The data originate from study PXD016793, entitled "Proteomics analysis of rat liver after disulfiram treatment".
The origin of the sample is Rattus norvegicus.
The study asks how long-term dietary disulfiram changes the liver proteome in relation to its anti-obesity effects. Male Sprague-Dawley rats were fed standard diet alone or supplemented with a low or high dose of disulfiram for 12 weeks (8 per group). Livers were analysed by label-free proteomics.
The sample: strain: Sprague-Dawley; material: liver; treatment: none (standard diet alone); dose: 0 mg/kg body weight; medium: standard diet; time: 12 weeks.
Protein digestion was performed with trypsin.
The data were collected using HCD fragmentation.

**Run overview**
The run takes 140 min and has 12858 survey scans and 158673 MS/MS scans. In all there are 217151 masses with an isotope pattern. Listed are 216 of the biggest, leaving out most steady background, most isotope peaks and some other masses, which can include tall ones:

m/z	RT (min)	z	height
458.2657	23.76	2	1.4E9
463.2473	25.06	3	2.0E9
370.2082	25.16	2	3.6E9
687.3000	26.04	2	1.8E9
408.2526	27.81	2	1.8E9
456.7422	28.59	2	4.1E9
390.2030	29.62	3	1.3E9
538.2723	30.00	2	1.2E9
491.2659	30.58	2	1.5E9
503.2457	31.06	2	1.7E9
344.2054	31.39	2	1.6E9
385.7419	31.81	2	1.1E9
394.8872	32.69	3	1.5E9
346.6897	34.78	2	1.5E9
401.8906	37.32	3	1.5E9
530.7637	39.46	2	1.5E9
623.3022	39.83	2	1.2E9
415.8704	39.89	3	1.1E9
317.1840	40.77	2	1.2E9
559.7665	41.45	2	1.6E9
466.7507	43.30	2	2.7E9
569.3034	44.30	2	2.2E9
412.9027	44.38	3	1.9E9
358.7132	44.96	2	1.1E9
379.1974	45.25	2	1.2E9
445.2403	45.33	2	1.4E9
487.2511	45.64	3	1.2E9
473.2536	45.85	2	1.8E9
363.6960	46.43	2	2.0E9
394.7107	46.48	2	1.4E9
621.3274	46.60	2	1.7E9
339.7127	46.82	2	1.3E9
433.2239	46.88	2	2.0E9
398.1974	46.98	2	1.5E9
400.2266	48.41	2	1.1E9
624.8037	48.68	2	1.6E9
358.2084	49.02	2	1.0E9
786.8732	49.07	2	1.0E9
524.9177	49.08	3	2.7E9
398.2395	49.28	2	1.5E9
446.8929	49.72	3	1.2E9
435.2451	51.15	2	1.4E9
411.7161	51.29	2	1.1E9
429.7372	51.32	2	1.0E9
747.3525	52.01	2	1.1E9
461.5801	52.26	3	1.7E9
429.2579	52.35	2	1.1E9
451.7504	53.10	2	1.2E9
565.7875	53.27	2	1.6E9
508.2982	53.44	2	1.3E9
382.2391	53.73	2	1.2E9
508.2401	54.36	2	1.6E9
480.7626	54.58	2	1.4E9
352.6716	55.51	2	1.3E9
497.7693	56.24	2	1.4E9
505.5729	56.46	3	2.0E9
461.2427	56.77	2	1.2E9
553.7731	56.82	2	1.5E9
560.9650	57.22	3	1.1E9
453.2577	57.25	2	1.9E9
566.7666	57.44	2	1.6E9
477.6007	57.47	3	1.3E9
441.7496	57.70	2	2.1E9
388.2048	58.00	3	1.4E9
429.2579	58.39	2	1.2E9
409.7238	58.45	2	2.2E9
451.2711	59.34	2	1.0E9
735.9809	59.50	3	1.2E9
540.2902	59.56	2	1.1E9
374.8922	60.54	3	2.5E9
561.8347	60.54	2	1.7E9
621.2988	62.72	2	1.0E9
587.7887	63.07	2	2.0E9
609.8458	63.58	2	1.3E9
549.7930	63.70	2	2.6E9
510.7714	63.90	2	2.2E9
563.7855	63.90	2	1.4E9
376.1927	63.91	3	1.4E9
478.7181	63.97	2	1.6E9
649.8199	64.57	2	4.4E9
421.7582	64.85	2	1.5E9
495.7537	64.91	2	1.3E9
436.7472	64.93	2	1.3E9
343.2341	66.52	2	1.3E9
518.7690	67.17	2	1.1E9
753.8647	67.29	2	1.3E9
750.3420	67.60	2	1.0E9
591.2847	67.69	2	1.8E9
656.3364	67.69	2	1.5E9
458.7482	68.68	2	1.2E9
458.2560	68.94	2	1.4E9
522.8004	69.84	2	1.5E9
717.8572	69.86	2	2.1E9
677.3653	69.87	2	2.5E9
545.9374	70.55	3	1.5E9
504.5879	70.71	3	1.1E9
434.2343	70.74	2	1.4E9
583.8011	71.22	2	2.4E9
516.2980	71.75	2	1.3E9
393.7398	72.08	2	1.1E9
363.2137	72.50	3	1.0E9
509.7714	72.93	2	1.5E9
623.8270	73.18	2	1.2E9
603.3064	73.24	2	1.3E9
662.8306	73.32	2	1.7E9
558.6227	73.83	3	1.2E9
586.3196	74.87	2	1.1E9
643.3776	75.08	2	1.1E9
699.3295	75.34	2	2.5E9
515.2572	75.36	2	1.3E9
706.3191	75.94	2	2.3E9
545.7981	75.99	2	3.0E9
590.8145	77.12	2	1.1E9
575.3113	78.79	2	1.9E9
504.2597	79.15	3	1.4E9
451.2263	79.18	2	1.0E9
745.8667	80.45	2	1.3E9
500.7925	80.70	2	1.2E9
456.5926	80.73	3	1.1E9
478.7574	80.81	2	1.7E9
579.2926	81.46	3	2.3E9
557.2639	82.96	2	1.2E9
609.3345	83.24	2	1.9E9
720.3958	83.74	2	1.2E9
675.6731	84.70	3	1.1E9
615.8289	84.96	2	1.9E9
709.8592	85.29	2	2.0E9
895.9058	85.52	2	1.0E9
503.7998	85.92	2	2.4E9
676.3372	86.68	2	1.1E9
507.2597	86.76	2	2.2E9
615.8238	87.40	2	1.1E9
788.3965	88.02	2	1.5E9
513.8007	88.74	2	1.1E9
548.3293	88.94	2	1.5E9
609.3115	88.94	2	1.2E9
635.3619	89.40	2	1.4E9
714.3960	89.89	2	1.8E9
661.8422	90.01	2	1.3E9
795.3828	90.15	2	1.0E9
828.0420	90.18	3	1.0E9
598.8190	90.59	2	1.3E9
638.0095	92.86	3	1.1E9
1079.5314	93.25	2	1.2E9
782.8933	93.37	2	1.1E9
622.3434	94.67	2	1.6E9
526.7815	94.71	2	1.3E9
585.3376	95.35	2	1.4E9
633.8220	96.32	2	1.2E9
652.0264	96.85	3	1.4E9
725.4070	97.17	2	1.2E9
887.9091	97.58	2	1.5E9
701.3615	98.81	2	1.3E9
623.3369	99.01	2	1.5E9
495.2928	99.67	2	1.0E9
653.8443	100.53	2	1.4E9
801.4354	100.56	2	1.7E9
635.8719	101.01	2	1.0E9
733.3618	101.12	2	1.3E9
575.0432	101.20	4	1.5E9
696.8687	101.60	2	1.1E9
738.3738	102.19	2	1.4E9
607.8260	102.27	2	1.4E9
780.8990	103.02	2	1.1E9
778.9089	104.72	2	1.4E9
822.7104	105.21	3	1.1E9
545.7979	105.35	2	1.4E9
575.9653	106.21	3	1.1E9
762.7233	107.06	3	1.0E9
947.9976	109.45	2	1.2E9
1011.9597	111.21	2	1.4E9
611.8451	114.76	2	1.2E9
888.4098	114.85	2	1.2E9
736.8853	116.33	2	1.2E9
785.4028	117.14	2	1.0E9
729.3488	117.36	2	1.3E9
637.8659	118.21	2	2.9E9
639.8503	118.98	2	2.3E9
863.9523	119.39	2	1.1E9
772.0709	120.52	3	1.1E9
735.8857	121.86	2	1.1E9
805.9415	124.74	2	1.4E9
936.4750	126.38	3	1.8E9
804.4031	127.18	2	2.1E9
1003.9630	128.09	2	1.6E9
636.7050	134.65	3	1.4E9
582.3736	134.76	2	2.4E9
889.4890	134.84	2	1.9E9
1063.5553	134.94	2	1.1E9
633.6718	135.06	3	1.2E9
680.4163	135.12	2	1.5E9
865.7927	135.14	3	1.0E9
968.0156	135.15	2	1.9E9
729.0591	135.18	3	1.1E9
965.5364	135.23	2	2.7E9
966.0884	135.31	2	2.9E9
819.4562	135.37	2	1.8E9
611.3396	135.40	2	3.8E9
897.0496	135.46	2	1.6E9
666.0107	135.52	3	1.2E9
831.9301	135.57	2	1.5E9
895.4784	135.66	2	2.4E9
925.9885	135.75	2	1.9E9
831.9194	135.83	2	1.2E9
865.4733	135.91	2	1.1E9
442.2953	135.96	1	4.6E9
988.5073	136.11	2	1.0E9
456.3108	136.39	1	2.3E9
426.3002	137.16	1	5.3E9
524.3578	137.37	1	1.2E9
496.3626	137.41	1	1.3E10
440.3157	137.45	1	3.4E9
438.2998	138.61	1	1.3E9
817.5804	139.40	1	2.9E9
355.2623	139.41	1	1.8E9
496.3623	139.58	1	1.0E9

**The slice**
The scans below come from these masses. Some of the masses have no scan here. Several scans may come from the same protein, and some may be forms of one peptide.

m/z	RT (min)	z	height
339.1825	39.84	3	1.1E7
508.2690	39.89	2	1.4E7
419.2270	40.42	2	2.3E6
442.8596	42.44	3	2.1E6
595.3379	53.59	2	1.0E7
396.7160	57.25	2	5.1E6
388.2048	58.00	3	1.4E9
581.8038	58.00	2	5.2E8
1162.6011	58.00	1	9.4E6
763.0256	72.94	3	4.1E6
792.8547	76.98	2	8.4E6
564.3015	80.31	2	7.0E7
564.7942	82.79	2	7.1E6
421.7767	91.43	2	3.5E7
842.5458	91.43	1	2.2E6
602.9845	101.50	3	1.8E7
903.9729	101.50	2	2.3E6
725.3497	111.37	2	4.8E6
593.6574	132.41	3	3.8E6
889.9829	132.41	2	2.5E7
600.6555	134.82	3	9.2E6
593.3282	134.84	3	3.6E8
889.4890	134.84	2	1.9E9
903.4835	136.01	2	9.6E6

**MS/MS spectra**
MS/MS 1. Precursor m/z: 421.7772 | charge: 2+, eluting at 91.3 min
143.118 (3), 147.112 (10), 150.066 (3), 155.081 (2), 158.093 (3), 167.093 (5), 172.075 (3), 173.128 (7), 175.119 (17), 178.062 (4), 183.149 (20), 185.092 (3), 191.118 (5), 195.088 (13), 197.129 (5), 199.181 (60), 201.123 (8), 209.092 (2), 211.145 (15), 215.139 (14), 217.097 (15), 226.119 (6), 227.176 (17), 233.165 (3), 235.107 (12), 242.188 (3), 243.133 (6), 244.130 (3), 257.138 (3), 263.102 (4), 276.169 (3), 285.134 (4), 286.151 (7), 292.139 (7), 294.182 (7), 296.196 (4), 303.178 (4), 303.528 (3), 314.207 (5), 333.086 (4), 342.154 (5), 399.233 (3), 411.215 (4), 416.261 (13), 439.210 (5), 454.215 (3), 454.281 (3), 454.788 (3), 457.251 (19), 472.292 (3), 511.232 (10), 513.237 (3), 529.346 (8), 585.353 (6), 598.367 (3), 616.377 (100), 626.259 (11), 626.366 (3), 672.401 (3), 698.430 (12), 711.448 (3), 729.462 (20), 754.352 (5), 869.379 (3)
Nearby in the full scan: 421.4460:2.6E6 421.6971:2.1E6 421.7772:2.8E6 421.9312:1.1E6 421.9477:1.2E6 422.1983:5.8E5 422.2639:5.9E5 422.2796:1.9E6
Putative IDs:
1. LLSLLQR 0.85
2. LLSILQR 0.05
3. LLSLIQR 0.05
Source protein: E3 ubiquitin-protein ligase HUWE1 (Huwe1, P51593) (or a close relative)
Assignments for the first candidate:
- y1-NH3, 158.093
- int LS-CO, 173.128
- y1, 175.119
- a2, 199.181
- int LS, 201.123
- b2, 227.176
- y2-NH3, 286.151
- b3-H2O, 296.196
- y2, 303.178
- b3, 314.207
- y3-NH3, 399.233
- y3, 416.261
- y4, 529.346
- y5-H2O, 598.367
- y5, 616.377
- y6-H2O, 711.448
- y6, 729.462

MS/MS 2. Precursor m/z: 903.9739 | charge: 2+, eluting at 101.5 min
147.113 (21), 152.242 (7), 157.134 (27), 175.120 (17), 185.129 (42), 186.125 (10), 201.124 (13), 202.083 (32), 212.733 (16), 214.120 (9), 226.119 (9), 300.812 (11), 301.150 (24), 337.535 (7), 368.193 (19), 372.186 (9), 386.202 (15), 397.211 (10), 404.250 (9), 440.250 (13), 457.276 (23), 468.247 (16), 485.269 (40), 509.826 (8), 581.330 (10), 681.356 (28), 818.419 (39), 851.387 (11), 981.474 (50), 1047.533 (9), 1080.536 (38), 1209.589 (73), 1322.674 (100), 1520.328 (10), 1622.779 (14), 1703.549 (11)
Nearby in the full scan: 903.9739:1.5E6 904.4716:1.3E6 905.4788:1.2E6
Putative IDs:
1. ALSNVIEVYHNYSGIK 0.99
Source protein: Protein S100-A8 (S100a8, P50115)
Assignments:
- y1, 147.113
- a2, 157.134
- b2, 185.129
- int NV-CO, 186.125
- int LS, 201.124
- int SN, 202.083
- int NV, 214.120
- int SNV, 301.150
- b4-H2O, 368.193
- b4, 386.202
- y4, 404.250
- a5, 457.276
- b5-NH3, 468.247
- b5, 485.269
- b6-NH3, 581.330
- y6, 681.356
- y7, 818.419
- y8, 981.474
- y9, 1080.536
- y10, 1209.589
- y11, 1322.674

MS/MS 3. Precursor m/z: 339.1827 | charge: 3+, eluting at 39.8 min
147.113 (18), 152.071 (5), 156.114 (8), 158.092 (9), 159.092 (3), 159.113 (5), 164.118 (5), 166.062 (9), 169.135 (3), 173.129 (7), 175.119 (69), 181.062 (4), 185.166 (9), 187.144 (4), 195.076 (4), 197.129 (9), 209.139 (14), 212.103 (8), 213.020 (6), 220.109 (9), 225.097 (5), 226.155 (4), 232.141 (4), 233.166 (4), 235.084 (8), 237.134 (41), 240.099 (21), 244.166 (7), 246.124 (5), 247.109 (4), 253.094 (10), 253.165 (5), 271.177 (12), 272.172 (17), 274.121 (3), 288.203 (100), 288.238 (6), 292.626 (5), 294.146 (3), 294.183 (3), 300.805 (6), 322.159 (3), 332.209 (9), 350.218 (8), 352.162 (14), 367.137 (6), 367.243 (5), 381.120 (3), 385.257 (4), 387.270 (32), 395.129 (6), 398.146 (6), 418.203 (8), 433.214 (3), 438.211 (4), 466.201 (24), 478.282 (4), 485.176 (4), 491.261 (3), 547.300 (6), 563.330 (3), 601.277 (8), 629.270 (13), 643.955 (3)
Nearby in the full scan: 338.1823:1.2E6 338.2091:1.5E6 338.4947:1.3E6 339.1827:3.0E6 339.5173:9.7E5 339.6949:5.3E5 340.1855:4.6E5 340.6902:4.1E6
Putative IDs:
1. VHDNYVIR 0.99
Source protein: Carbamoyl-phosphate synthase [ammonia], mitochondrial (Cps1, P07756)
Assignments:
- y1-NH3, 158.092
- y1, 175.119
- a2, 209.139
- int HD-CO, 225.097
- b2, 237.134
- int HD, 253.094
- y2-NH3, 271.177
- y2, 288.203
- b3, 352.162
- int HDN, 367.137
- y3, 387.270
- a4, 438.211
- b4, 466.201
- a5, 601.277
- b5, 629.270

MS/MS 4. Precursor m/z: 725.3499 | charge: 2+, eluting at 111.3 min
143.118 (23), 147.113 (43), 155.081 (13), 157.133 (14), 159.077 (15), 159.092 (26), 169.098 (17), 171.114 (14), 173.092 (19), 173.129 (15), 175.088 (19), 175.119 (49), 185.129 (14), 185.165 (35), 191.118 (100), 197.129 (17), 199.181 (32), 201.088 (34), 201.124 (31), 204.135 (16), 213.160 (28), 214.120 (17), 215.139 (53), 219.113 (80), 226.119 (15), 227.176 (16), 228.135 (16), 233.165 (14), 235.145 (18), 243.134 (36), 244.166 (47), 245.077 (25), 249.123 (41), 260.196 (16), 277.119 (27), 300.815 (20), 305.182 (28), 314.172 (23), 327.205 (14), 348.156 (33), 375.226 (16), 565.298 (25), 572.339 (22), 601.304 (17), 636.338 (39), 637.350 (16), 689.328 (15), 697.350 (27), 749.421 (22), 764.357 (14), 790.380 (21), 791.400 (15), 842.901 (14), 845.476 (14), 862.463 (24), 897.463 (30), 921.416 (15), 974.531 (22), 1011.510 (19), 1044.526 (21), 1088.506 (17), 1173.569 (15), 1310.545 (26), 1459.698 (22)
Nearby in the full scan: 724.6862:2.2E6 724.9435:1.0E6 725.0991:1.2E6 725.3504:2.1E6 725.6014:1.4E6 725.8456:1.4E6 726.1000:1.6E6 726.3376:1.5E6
Putative IDs:
1. FEEFSLSGTFGTK 0.90
Source protein: Similar to Vanin-3 (Predicted) (Vnn3, A6JUN4)
Assignments:
- y1, 147.113
- a2, 249.123
- b2, 277.119
- y3, 305.182
- y7, 697.350
- y9, 897.463
- y10, 1044.526
- y11, 1173.569

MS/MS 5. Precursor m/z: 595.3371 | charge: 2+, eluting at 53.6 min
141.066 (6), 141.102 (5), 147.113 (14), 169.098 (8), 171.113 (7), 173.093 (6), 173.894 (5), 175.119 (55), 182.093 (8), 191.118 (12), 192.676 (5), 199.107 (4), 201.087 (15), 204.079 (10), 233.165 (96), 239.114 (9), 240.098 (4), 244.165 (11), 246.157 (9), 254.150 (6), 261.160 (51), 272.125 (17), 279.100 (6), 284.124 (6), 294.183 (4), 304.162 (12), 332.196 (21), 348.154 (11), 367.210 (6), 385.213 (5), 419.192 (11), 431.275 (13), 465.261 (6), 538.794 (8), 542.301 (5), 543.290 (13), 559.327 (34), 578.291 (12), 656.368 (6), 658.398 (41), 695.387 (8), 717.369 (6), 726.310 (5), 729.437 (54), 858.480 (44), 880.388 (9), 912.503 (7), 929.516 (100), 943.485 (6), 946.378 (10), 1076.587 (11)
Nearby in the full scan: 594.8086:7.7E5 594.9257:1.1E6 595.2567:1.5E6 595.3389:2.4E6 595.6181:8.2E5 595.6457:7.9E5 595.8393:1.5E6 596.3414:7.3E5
Putative IDs:
1. LFAEAVQK[Carbamidomethyl]AR 0.90
Source protein: Carbamoyl-phosphate synthase [ammonia], mitochondrial (Cps1, P07756)
Assignments:
- int AV, 171.113
- int AE-CO, 173.093
- y1, 175.119
- int AE, 201.087
- a2, 233.165
- y2, 246.157
- b2, 261.160
- int AEA, 272.125
- b3, 332.196
- int FAE, 348.154
- int FAEA, 419.192
- y3, 431.275
- y8(2+), 465.261
- y9(2+), 538.794
- y4-NH3, 542.301
- y4, 559.327
- y5, 658.398
- y6, 729.437
- y7, 858.480
- y8, 929.516
- y9, 1076.587

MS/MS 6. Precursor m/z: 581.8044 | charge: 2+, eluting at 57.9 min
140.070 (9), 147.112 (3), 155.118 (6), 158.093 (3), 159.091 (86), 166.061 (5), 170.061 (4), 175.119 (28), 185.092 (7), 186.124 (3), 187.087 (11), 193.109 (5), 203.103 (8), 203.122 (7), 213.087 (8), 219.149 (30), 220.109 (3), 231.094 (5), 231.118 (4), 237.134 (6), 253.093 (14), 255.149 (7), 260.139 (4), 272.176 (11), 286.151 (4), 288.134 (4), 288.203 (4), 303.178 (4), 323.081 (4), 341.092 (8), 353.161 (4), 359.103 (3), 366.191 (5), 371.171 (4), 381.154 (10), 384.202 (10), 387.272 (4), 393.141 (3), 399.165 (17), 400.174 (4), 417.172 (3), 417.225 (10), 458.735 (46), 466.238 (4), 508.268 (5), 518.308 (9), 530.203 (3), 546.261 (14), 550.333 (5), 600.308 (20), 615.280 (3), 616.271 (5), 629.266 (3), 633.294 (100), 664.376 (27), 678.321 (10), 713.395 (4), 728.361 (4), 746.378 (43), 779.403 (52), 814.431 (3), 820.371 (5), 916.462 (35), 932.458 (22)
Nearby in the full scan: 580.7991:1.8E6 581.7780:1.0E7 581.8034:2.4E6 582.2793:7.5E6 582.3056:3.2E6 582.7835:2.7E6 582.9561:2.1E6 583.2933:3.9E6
Compared with scan 3, the neutral mass is about 147.07 Da heavier. Recurring here: scan 3's y1, y2 and y3. Shifted by that mass: scan 3's b2 to 384.202 (b3 here).
Putative IDs:
1. FVHDNYVIR 0.99
Source protein: Carbamoyl-phosphate synthase [ammonia], mitochondrial (Cps1, P07756)
Assignments:
- y1-NH3, 158.093
- y1, 175.119
- a2, 219.149
- y2, 288.203
- b3-H2O, 366.191
- b3, 384.202
- y3, 387.272
- int DNY, 393.141
- y7(2+), 458.735
- y8(2+), 508.268
- y4, 550.333
- y5, 664.376
- y6, 779.403
- y7, 916.462

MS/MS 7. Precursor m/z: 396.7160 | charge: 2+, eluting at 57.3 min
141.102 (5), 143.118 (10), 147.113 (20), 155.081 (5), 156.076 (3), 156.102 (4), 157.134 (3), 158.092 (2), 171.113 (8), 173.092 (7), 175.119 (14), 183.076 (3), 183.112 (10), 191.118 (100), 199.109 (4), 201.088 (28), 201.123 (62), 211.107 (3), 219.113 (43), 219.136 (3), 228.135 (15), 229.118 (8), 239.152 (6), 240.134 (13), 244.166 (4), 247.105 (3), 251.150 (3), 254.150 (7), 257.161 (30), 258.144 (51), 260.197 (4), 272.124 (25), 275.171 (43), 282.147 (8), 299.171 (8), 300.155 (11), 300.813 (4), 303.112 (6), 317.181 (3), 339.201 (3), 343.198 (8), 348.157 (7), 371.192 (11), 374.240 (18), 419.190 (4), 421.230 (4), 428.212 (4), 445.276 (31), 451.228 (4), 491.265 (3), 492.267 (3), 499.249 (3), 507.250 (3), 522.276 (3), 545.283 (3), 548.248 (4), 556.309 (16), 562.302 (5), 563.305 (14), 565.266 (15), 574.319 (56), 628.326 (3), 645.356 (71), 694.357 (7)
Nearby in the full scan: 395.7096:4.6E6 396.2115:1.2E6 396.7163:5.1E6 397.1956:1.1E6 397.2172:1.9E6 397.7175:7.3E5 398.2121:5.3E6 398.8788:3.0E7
Putative IDs:
1. FAEAVQK 0.99
Source protein: Carbamoyl-phosphate synthase [ammonia], mitochondrial (Cps1, P07756)
Assignments:
- int AV-CO, 143.118
- y1, 147.113
- int AV, 171.113
- int AE-CO, 173.092
- int AE-H2O, 183.076
- a2, 191.118
- int AE, 201.088
- b2, 219.113
- int VQ, 228.135
- y2-H2O, 257.161
- y2-NH3, 258.144
- int AEA, 272.124
- y2, 275.171
- int AVQ, 299.171
- int EAV, 300.155
- b3, 348.157
- int AEAV, 371.192
- y3, 374.240
- b4, 419.190
- int EAVQ, 428.212
- y4, 445.276
- y5-H2O, 556.309
- y5, 574.319
- y6-NH3, 628.326
- y6, 645.356

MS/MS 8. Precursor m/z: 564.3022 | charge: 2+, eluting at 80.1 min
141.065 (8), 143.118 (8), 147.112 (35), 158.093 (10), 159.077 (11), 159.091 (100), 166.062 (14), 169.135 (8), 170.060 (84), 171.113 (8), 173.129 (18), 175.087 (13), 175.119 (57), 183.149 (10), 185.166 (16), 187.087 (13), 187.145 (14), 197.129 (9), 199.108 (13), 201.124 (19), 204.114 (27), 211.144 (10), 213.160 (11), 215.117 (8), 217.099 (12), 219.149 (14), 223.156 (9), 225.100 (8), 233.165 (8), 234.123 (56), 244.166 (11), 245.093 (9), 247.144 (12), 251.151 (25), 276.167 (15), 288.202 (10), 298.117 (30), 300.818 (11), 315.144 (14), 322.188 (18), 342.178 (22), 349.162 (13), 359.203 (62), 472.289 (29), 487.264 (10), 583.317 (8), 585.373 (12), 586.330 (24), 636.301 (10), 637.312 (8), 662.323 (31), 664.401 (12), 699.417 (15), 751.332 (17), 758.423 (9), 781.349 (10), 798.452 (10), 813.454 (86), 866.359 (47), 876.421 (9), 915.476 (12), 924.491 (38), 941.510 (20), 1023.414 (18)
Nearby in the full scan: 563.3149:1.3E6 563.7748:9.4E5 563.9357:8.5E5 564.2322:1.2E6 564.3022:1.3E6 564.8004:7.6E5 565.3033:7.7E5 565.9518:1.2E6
Putative IDs:
1. WQNNLLPSR 0.99
Source protein: Small ribosomal subunit protein uS8 (Rps15a, P62246)
Assignments:
- y1-NH3, 158.093
- W immonium, 159.091
- y1, 175.119
- b2-NH3, 298.117
- b2, 315.144
- y3-NH3, 342.178
- y3, 359.203
- y4, 472.289
- y5, 585.373
- y6, 699.417
- y7, 813.454
- y8-NH3, 924.491
- y8, 941.510

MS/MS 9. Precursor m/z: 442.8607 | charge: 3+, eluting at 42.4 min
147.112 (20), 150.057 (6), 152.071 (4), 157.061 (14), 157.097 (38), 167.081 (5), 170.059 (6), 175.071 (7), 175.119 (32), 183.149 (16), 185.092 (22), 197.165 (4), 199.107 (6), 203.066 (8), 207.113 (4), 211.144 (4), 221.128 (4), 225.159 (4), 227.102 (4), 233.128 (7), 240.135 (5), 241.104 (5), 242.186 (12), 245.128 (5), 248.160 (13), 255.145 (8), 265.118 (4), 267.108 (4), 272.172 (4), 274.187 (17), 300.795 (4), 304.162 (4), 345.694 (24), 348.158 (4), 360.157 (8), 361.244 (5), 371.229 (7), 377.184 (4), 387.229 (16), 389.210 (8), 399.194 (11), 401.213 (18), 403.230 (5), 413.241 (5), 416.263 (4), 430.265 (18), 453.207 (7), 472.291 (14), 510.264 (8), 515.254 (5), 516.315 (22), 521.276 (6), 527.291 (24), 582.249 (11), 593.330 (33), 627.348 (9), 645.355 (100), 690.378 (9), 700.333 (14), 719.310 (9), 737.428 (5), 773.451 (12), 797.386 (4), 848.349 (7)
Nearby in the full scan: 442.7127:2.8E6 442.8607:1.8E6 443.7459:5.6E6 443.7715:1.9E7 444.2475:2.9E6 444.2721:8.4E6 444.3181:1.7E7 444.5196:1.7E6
Putative IDs:
1. SDLYEHEYDR 0.90
Source protein: Protein SON (Son, F1MAQ7)
Assignments:
- a2, 175.071
- y1, 175.119
- b2, 203.066
- y5(2+), 360.157
- y3, 453.207
- y4, 582.249
- y5, 719.310
- y6, 848.349

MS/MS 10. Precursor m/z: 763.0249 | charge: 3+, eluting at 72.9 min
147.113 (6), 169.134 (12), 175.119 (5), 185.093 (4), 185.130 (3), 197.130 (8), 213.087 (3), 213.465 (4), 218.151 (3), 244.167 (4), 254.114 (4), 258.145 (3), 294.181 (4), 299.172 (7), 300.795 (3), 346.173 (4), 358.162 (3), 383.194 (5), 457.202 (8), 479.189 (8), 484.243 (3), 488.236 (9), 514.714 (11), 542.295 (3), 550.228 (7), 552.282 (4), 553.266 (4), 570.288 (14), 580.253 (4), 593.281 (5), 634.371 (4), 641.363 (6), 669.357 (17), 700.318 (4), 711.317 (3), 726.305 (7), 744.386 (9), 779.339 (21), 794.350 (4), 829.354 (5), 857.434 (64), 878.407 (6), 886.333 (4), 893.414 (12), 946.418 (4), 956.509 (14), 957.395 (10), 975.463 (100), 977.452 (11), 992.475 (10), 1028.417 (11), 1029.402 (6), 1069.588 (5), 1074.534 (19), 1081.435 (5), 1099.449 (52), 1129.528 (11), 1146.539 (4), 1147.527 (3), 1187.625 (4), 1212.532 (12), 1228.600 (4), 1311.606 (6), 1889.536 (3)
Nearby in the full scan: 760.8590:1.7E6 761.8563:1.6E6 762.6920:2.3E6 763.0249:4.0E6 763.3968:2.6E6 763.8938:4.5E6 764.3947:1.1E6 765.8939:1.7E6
Putative IDs:
1. EAEHSTAC[Carbamidomethyl]AAAIVPVGETSEEK via the M+1 peak 0.99
Source protein: Protein SON (Son, F1MAQ7)
Assignments:
- y1, 147.113
- int VP-CO, 169.134
- int AI, 185.130
- int VP, 197.130
- y2-H2O, 258.145
- int PVGE, 383.194
- b9(2+), 479.189
- int PVGET, 484.243
- y9(2+), 488.236
- b10(2+), 514.714
- b11(2+), 550.228
- y5, 593.281
- b7, 726.305
- y7, 779.339
- y8, 878.407
- b8, 886.333
- y9, 975.463
- b10, 1028.417
- y10, 1074.534
- b11-H2O, 1081.435
- b11, 1099.449
- y11, 1187.625
- b12, 1212.532
- b13, 1311.606

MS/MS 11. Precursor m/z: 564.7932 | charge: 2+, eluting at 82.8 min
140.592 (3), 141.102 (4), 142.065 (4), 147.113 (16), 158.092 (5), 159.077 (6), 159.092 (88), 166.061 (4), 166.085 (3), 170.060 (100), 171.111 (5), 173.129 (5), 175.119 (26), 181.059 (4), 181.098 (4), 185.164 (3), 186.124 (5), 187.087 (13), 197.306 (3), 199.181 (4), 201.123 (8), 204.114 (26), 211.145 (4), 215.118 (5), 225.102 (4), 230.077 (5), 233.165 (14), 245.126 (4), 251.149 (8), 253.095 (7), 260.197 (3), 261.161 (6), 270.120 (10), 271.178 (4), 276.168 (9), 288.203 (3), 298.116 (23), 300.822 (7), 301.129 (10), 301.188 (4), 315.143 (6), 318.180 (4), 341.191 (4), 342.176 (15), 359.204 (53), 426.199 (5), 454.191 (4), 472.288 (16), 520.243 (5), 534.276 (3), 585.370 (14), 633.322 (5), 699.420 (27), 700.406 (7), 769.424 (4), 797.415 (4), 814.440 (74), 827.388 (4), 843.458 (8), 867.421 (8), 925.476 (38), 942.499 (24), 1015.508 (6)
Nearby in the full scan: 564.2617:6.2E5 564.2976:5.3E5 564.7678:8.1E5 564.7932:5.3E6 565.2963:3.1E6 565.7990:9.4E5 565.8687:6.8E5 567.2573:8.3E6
Compared with scan 8, this peptide measures about 0.98 Da heavier. The peaks in common include that scan's b2, y1, y3, y4, y5 and y6. Moved by the same mass: that scan's y7 to 814.440, y8 to 942.499.
Putative IDs:
1. WQN[Deamidated]NLLPSR 0.70
2. WQNN[Deamidated]LLPSR 0.30
Source protein: Small ribosomal subunit protein uS8 (Rps15a, P62246)
Assignments for the first candidate:
- y1-NH3, 158.092
- W immonium, 159.092
- y1, 175.119
- int LP, 211.145
- int N[Deamidated]N, 230.077
- y2-NH3, 245.126
- b2-NH3, 298.116
- b2, 315.143
- y3-H2O, 341.191
- y3-NH3, 342.176
- y3, 359.204
- y4, 472.288
- y5, 585.370
- y6, 699.420
- y7-NH3, 797.415
- y7, 814.440
- y8-NH3, 925.476
- y8, 942.499

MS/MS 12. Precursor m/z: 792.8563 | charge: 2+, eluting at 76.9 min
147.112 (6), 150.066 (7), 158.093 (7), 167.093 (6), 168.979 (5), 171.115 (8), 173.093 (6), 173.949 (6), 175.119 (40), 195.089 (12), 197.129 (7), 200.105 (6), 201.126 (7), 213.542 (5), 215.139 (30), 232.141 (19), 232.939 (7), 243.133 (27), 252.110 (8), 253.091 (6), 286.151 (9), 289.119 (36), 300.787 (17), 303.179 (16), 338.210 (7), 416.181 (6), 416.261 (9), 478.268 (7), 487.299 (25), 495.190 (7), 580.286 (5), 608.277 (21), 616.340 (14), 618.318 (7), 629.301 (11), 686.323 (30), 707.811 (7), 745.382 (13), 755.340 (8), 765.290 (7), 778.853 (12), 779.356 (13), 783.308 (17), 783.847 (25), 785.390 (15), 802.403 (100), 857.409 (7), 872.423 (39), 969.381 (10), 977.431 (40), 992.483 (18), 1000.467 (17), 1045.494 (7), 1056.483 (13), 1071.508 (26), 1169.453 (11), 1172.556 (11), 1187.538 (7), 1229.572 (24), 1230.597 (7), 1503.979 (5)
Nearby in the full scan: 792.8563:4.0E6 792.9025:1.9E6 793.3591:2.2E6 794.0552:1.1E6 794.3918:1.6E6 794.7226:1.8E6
Putative IDs: unidentified

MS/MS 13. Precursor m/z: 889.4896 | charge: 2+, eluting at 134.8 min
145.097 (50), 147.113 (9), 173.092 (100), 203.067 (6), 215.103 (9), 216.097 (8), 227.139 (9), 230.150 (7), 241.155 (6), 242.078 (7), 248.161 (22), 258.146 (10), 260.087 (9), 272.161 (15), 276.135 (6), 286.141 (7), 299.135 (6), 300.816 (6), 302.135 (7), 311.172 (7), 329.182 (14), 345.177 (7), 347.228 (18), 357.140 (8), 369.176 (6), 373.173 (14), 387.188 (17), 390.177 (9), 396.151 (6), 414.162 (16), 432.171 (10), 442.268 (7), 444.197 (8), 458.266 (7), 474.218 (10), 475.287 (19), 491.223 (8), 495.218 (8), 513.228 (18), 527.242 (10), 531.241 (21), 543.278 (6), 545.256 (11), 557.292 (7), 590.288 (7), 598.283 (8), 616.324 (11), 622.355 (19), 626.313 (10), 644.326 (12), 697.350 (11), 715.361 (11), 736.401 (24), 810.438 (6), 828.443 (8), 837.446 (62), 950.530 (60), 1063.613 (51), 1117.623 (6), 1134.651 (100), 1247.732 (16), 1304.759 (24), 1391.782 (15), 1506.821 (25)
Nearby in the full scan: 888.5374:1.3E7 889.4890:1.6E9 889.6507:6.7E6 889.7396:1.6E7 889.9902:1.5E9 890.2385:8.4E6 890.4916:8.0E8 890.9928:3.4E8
Putative IDs:
1. TAVDSGIALLTNFQVTK 0.99
Source protein: Carbamoyl-phosphate synthase [ammonia], mitochondrial (Cps1, P07756)
Assignments:
- a2, 145.097
- y1, 147.113
- b2, 173.092
- int DS, 203.067
- int VD, 215.103
- int TN, 216.097
- y2-H2O, 230.150
- int DSG-H2O, 242.078
- y2, 248.161
- int SGI, 258.146
- int DSG, 260.087
- b3, 272.161
- int FQ, 276.135
- int AVD, 286.141
- int VDS, 302.135
- int LTN-H2O, 311.172
- int LTN, 329.182
- y3, 347.228
- b4-H2O, 369.176
- int AVDS, 373.173
- b4, 387.188
- int NFQ, 390.177
- int LLTN, 442.268
- y4-NH3, 458.266
- b5, 474.218
- y4, 475.287
- int TNFQ, 491.223
- b6-H2O, 513.228
- b6, 531.241
- y5, 622.355
- b7-H2O, 626.313
- b7, 644.326
- b8-H2O, 697.350
- b8, 715.361
- y6, 736.401
- b9-H2O, 810.438
- b9, 828.443
- y7, 837.446
- y8, 950.530
- y9, 1063.613
- y10-NH3, 1117.623
- y10, 1134.651
- y11, 1247.732
- y12, 1304.759
- y13, 1391.782
- y14, 1506.821

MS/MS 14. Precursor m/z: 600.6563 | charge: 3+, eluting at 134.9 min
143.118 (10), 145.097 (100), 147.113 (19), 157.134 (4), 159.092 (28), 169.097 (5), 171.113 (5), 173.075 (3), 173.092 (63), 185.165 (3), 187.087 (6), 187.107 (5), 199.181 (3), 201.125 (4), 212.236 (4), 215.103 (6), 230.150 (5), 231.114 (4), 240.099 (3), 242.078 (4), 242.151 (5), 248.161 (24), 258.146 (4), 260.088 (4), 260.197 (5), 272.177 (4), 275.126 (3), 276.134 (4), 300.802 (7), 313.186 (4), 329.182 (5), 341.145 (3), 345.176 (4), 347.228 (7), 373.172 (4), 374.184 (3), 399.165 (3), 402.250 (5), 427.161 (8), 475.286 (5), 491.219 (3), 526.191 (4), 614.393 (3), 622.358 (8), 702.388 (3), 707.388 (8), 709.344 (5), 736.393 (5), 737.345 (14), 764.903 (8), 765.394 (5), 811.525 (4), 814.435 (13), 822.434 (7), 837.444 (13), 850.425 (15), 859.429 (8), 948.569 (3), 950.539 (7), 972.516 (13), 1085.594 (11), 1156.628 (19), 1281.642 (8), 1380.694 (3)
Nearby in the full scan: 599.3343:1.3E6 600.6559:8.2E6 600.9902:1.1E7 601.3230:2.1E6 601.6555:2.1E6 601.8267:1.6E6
Putative IDs: no confident match

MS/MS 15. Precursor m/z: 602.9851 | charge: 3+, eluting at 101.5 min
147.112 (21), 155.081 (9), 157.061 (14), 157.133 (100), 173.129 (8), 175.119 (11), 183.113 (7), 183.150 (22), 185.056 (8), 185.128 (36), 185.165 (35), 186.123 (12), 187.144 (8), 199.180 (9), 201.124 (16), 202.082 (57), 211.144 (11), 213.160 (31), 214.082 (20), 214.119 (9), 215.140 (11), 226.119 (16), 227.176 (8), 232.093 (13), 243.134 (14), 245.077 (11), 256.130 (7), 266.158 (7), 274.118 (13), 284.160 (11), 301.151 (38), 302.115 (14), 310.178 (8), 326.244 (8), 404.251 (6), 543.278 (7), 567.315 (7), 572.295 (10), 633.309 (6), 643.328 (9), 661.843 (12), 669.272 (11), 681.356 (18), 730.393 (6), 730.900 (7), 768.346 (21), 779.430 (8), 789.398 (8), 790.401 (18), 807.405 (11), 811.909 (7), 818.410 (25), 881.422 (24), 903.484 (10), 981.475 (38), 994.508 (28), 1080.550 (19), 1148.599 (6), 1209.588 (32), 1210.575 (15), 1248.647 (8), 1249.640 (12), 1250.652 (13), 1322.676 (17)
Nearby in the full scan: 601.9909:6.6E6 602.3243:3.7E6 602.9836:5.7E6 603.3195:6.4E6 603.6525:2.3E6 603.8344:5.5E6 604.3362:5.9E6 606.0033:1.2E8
The same neutral mass as scan 2, in a different charge state and at about the same time. Shared peaks include that scan's y1, y4, y6, y7, y8, y9, y10 and y11.
Putative IDs:
1. ALSNVIEVYHNYSGIK 0.99
Source protein: Protein S100-A8 (S100a8, P50115)
Assignments:
- y1, 147.112
- a2, 157.133
- b2, 185.128
- y5(2+), 284.160
- int SNV, 301.151
- y4, 404.251
- y5, 567.315
- y11(2+), 661.843
- y6, 681.356
- y14(2+), 811.909
- y7, 818.410
- y8, 981.475
- y9, 1080.550
- y10, 1209.588
- y11, 1322.676
Probable co-eluting peptide: VLLLVDDEYK, 2+, precursor 603.83. Ions: b2 213.160, y2 310.178, b3 326.244, y5 669.272, y7 881.422, y8 994.508

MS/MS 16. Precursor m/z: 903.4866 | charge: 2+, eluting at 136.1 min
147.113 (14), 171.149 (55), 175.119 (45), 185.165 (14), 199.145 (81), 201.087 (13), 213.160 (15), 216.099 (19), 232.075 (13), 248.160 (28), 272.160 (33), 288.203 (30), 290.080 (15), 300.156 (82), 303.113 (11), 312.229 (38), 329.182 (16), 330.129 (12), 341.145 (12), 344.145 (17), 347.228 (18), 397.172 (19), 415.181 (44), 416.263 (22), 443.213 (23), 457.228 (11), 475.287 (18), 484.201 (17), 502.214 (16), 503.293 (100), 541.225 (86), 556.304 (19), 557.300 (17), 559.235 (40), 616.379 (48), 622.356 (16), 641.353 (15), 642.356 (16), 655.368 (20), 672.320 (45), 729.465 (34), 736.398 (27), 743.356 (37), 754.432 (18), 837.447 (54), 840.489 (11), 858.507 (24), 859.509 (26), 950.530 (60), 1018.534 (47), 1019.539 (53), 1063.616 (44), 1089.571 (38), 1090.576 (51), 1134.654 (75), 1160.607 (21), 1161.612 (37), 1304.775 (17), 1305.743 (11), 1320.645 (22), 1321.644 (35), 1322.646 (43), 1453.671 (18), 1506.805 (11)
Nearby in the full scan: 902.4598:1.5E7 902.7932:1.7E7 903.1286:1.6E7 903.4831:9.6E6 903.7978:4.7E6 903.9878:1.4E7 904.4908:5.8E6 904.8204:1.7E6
Compared with scan 13, this peptide measures about 27.99 Da heavier. The peaks in common include that scan's y4, y5, y6, y7, y8, y9, y10 and y14. Moved by the same mass: scan 13's b2 to 201.087, b3 to 300.156, b4 to 415.181, b5 to 502.214, b6 to 559.235.
Putative IDs:
1. [Formyl]-TAVDSGIALLTNFQVTK 0.75
2. T[Formyl]AVDSGIALLTNFQVTK 0.15
Source protein: Carbamoyl-phosphate synthase [ammonia], mitochondrial (Cps1, P07756)
Assignments for the first candidate:
- y1, 147.113
- b2, 201.087
- int TN, 216.099
- y2, 248.160
- a3, 272.160
- b3, 300.156
- int LTN, 329.182
- y3, 347.228
- b4-H2O, 397.172
- b4, 415.181
- y4, 475.287
- b5-H2O, 484.201
- b5, 502.214
- b6-H2O, 541.225
- b6, 559.235
- y5, 622.356
- b7, 672.320
- y6, 736.398
- b8, 743.356
- y7, 837.447
- y8, 950.530
- y9, 1063.616
- y10, 1134.654
- y14, 1506.805

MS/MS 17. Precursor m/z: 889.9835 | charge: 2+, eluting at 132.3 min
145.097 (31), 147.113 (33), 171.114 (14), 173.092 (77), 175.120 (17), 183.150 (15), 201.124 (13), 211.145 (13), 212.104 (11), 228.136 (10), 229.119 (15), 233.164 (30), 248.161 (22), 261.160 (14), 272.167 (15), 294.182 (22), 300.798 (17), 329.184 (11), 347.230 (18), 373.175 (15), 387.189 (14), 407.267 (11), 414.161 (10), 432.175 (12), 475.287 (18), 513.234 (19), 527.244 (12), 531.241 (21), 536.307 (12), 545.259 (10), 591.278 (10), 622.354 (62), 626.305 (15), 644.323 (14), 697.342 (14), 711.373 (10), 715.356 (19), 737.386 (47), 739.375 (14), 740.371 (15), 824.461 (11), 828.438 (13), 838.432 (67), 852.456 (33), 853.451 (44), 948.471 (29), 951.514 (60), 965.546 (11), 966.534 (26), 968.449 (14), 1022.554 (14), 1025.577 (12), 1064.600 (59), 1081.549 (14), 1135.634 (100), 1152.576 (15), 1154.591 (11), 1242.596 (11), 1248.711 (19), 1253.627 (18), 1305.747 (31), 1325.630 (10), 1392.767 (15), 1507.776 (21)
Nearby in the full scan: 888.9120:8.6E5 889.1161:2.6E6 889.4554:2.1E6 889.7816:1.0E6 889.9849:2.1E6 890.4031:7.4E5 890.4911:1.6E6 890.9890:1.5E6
Against scan 13, this peptide measures about 0.99 Da heavier. Recurring here: scan 13's b7, b8, b9, y1, y2, y3, y4 and y5. Shifted by that mass: that scan's y6 to 737.386, y7 to 838.432, y8 to 951.514, y9 to 1064.600, y10 to 1135.634.
Putative IDs:
1. TAVDSGIALLTN[Deamidated]FQVTK 0.99
Source protein: Carbamoyl-phosphate synthase [ammonia], mitochondrial (Cps1, P07756)
Assignments:
- a2, 145.097
- y1, 147.113
- int AV, 171.114
- b2, 173.092
- int VT, 201.124
- int QV, 228.136
- y2, 248.161
- int QVT, 329.184
- y3, 347.230
- b4, 387.189
- y4, 475.287
- b6-H2O, 513.234
- b6, 531.241
- y5, 622.354
- b7-H2O, 626.305
- b7, 644.323
- b8-H2O, 697.342
- b8, 715.356
- y6, 737.386
- b9, 828.438
- y7, 838.432
- y8, 951.514
- y9, 1064.600
- y10, 1135.634
- y11, 1248.711
- y12, 1305.747
- y13, 1392.767
- y14, 1507.776

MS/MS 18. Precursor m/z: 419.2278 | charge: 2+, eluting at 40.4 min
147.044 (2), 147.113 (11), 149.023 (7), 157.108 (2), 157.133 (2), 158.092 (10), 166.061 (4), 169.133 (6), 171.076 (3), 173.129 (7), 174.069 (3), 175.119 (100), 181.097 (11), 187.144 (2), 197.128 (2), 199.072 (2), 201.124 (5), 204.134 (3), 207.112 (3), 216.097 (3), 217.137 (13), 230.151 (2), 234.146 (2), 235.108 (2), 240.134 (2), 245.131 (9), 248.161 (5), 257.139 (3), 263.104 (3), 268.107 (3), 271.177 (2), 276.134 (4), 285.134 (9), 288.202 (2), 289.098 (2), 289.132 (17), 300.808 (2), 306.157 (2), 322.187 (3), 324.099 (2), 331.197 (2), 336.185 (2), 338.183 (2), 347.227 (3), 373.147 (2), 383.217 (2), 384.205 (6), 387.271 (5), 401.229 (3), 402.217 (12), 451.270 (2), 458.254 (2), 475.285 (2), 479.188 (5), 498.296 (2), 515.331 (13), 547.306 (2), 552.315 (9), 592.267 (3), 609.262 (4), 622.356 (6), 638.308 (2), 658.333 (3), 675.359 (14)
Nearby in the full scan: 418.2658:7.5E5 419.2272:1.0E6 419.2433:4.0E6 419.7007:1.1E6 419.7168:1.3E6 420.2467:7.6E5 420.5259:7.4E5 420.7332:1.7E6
Against scan 13, this peptide measures about 940.52 Da lighter. Shared peaks include that scan's y1, y2, y3, y4 and y5.
Putative IDs:
1. TNFQVTK 0.80
2. other 0.20
Source protein: Carbamoyl-phosphate synthase [ammonia], mitochondrial (Cps1, P07756), if the peptide is right
Assignments:
- y1, 147.113
- b2-NH3, 199.072
- b2, 216.097
- y2-H2O, 230.151
- y2, 248.161
- y3, 347.227
- y4-NH3, 458.254
- y4, 475.285
- y5, 622.356

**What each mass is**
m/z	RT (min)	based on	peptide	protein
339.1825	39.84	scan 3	VHDNYVIR	Cps1
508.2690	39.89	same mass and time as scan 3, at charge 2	VHDNYVIR	Cps1
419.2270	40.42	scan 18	TNFQVTK (uncertain)	Cps1, if the peptide is right
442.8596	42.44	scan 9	SDLYEHEYDR	Son
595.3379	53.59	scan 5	LFAEAVQK[Carbamidomethyl]AR	Cps1
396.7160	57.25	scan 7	FAEAVQK	Cps1
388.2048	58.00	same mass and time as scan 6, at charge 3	FVHDNYVIR	Cps1
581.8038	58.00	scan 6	FVHDNYVIR	Cps1
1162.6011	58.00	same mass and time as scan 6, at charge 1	FVHDNYVIR	Cps1
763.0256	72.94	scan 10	EAEHSTAC[Carbamidomethyl]AAAIVPVGETSEEK via the M+1 peak	Son
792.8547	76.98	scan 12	unknown	-
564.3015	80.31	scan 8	WQNNLLPSR	Rps15a
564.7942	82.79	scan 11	WQN[Deamidated]NLLPSR (site uncertain)	Rps15a
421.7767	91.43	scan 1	LLSLLQR	Huwe1 (or a close relative)
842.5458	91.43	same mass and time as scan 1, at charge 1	LLSLLQR	Huwe1 (or a close relative)
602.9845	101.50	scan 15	ALSNVIEVYHNYSGIK	S100a8
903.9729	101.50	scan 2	ALSNVIEVYHNYSGIK	S100a8
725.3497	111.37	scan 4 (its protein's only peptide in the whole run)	FEEFSLSGTFGTK	Vnn3 (rests on one peptide)
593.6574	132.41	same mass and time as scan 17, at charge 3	TAVDSGIALLTN[Deamidated]FQVTK	Cps1
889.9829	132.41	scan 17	TAVDSGIALLTN[Deamidated]FQVTK	Cps1
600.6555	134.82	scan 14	unknown	-
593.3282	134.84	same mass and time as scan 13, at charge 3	TAVDSGIALLTNFQVTK	Cps1
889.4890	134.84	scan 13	TAVDSGIALLTNFQVTK	Cps1
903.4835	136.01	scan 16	[Formyl]-TAVDSGIALLTNFQVTK (site uncertain)	Cps1

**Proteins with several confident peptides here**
- Scans 3, 5, 6, 7, 13, 16 and 17: 5 peptides of Carbamoyl-phosphate synthase [ammonia], mitochondrial (Cps1, P07756). These scans cover residues 1445-1453 and 1455-1481 of its 1500 residues. Scan 18 may belong here too.
- Scans 9 and 10: 2 peptides of Protein SON (Son, F1MAQ7). These scans cover residues 1545-1554 and 1568-1589 of its 2446 residues.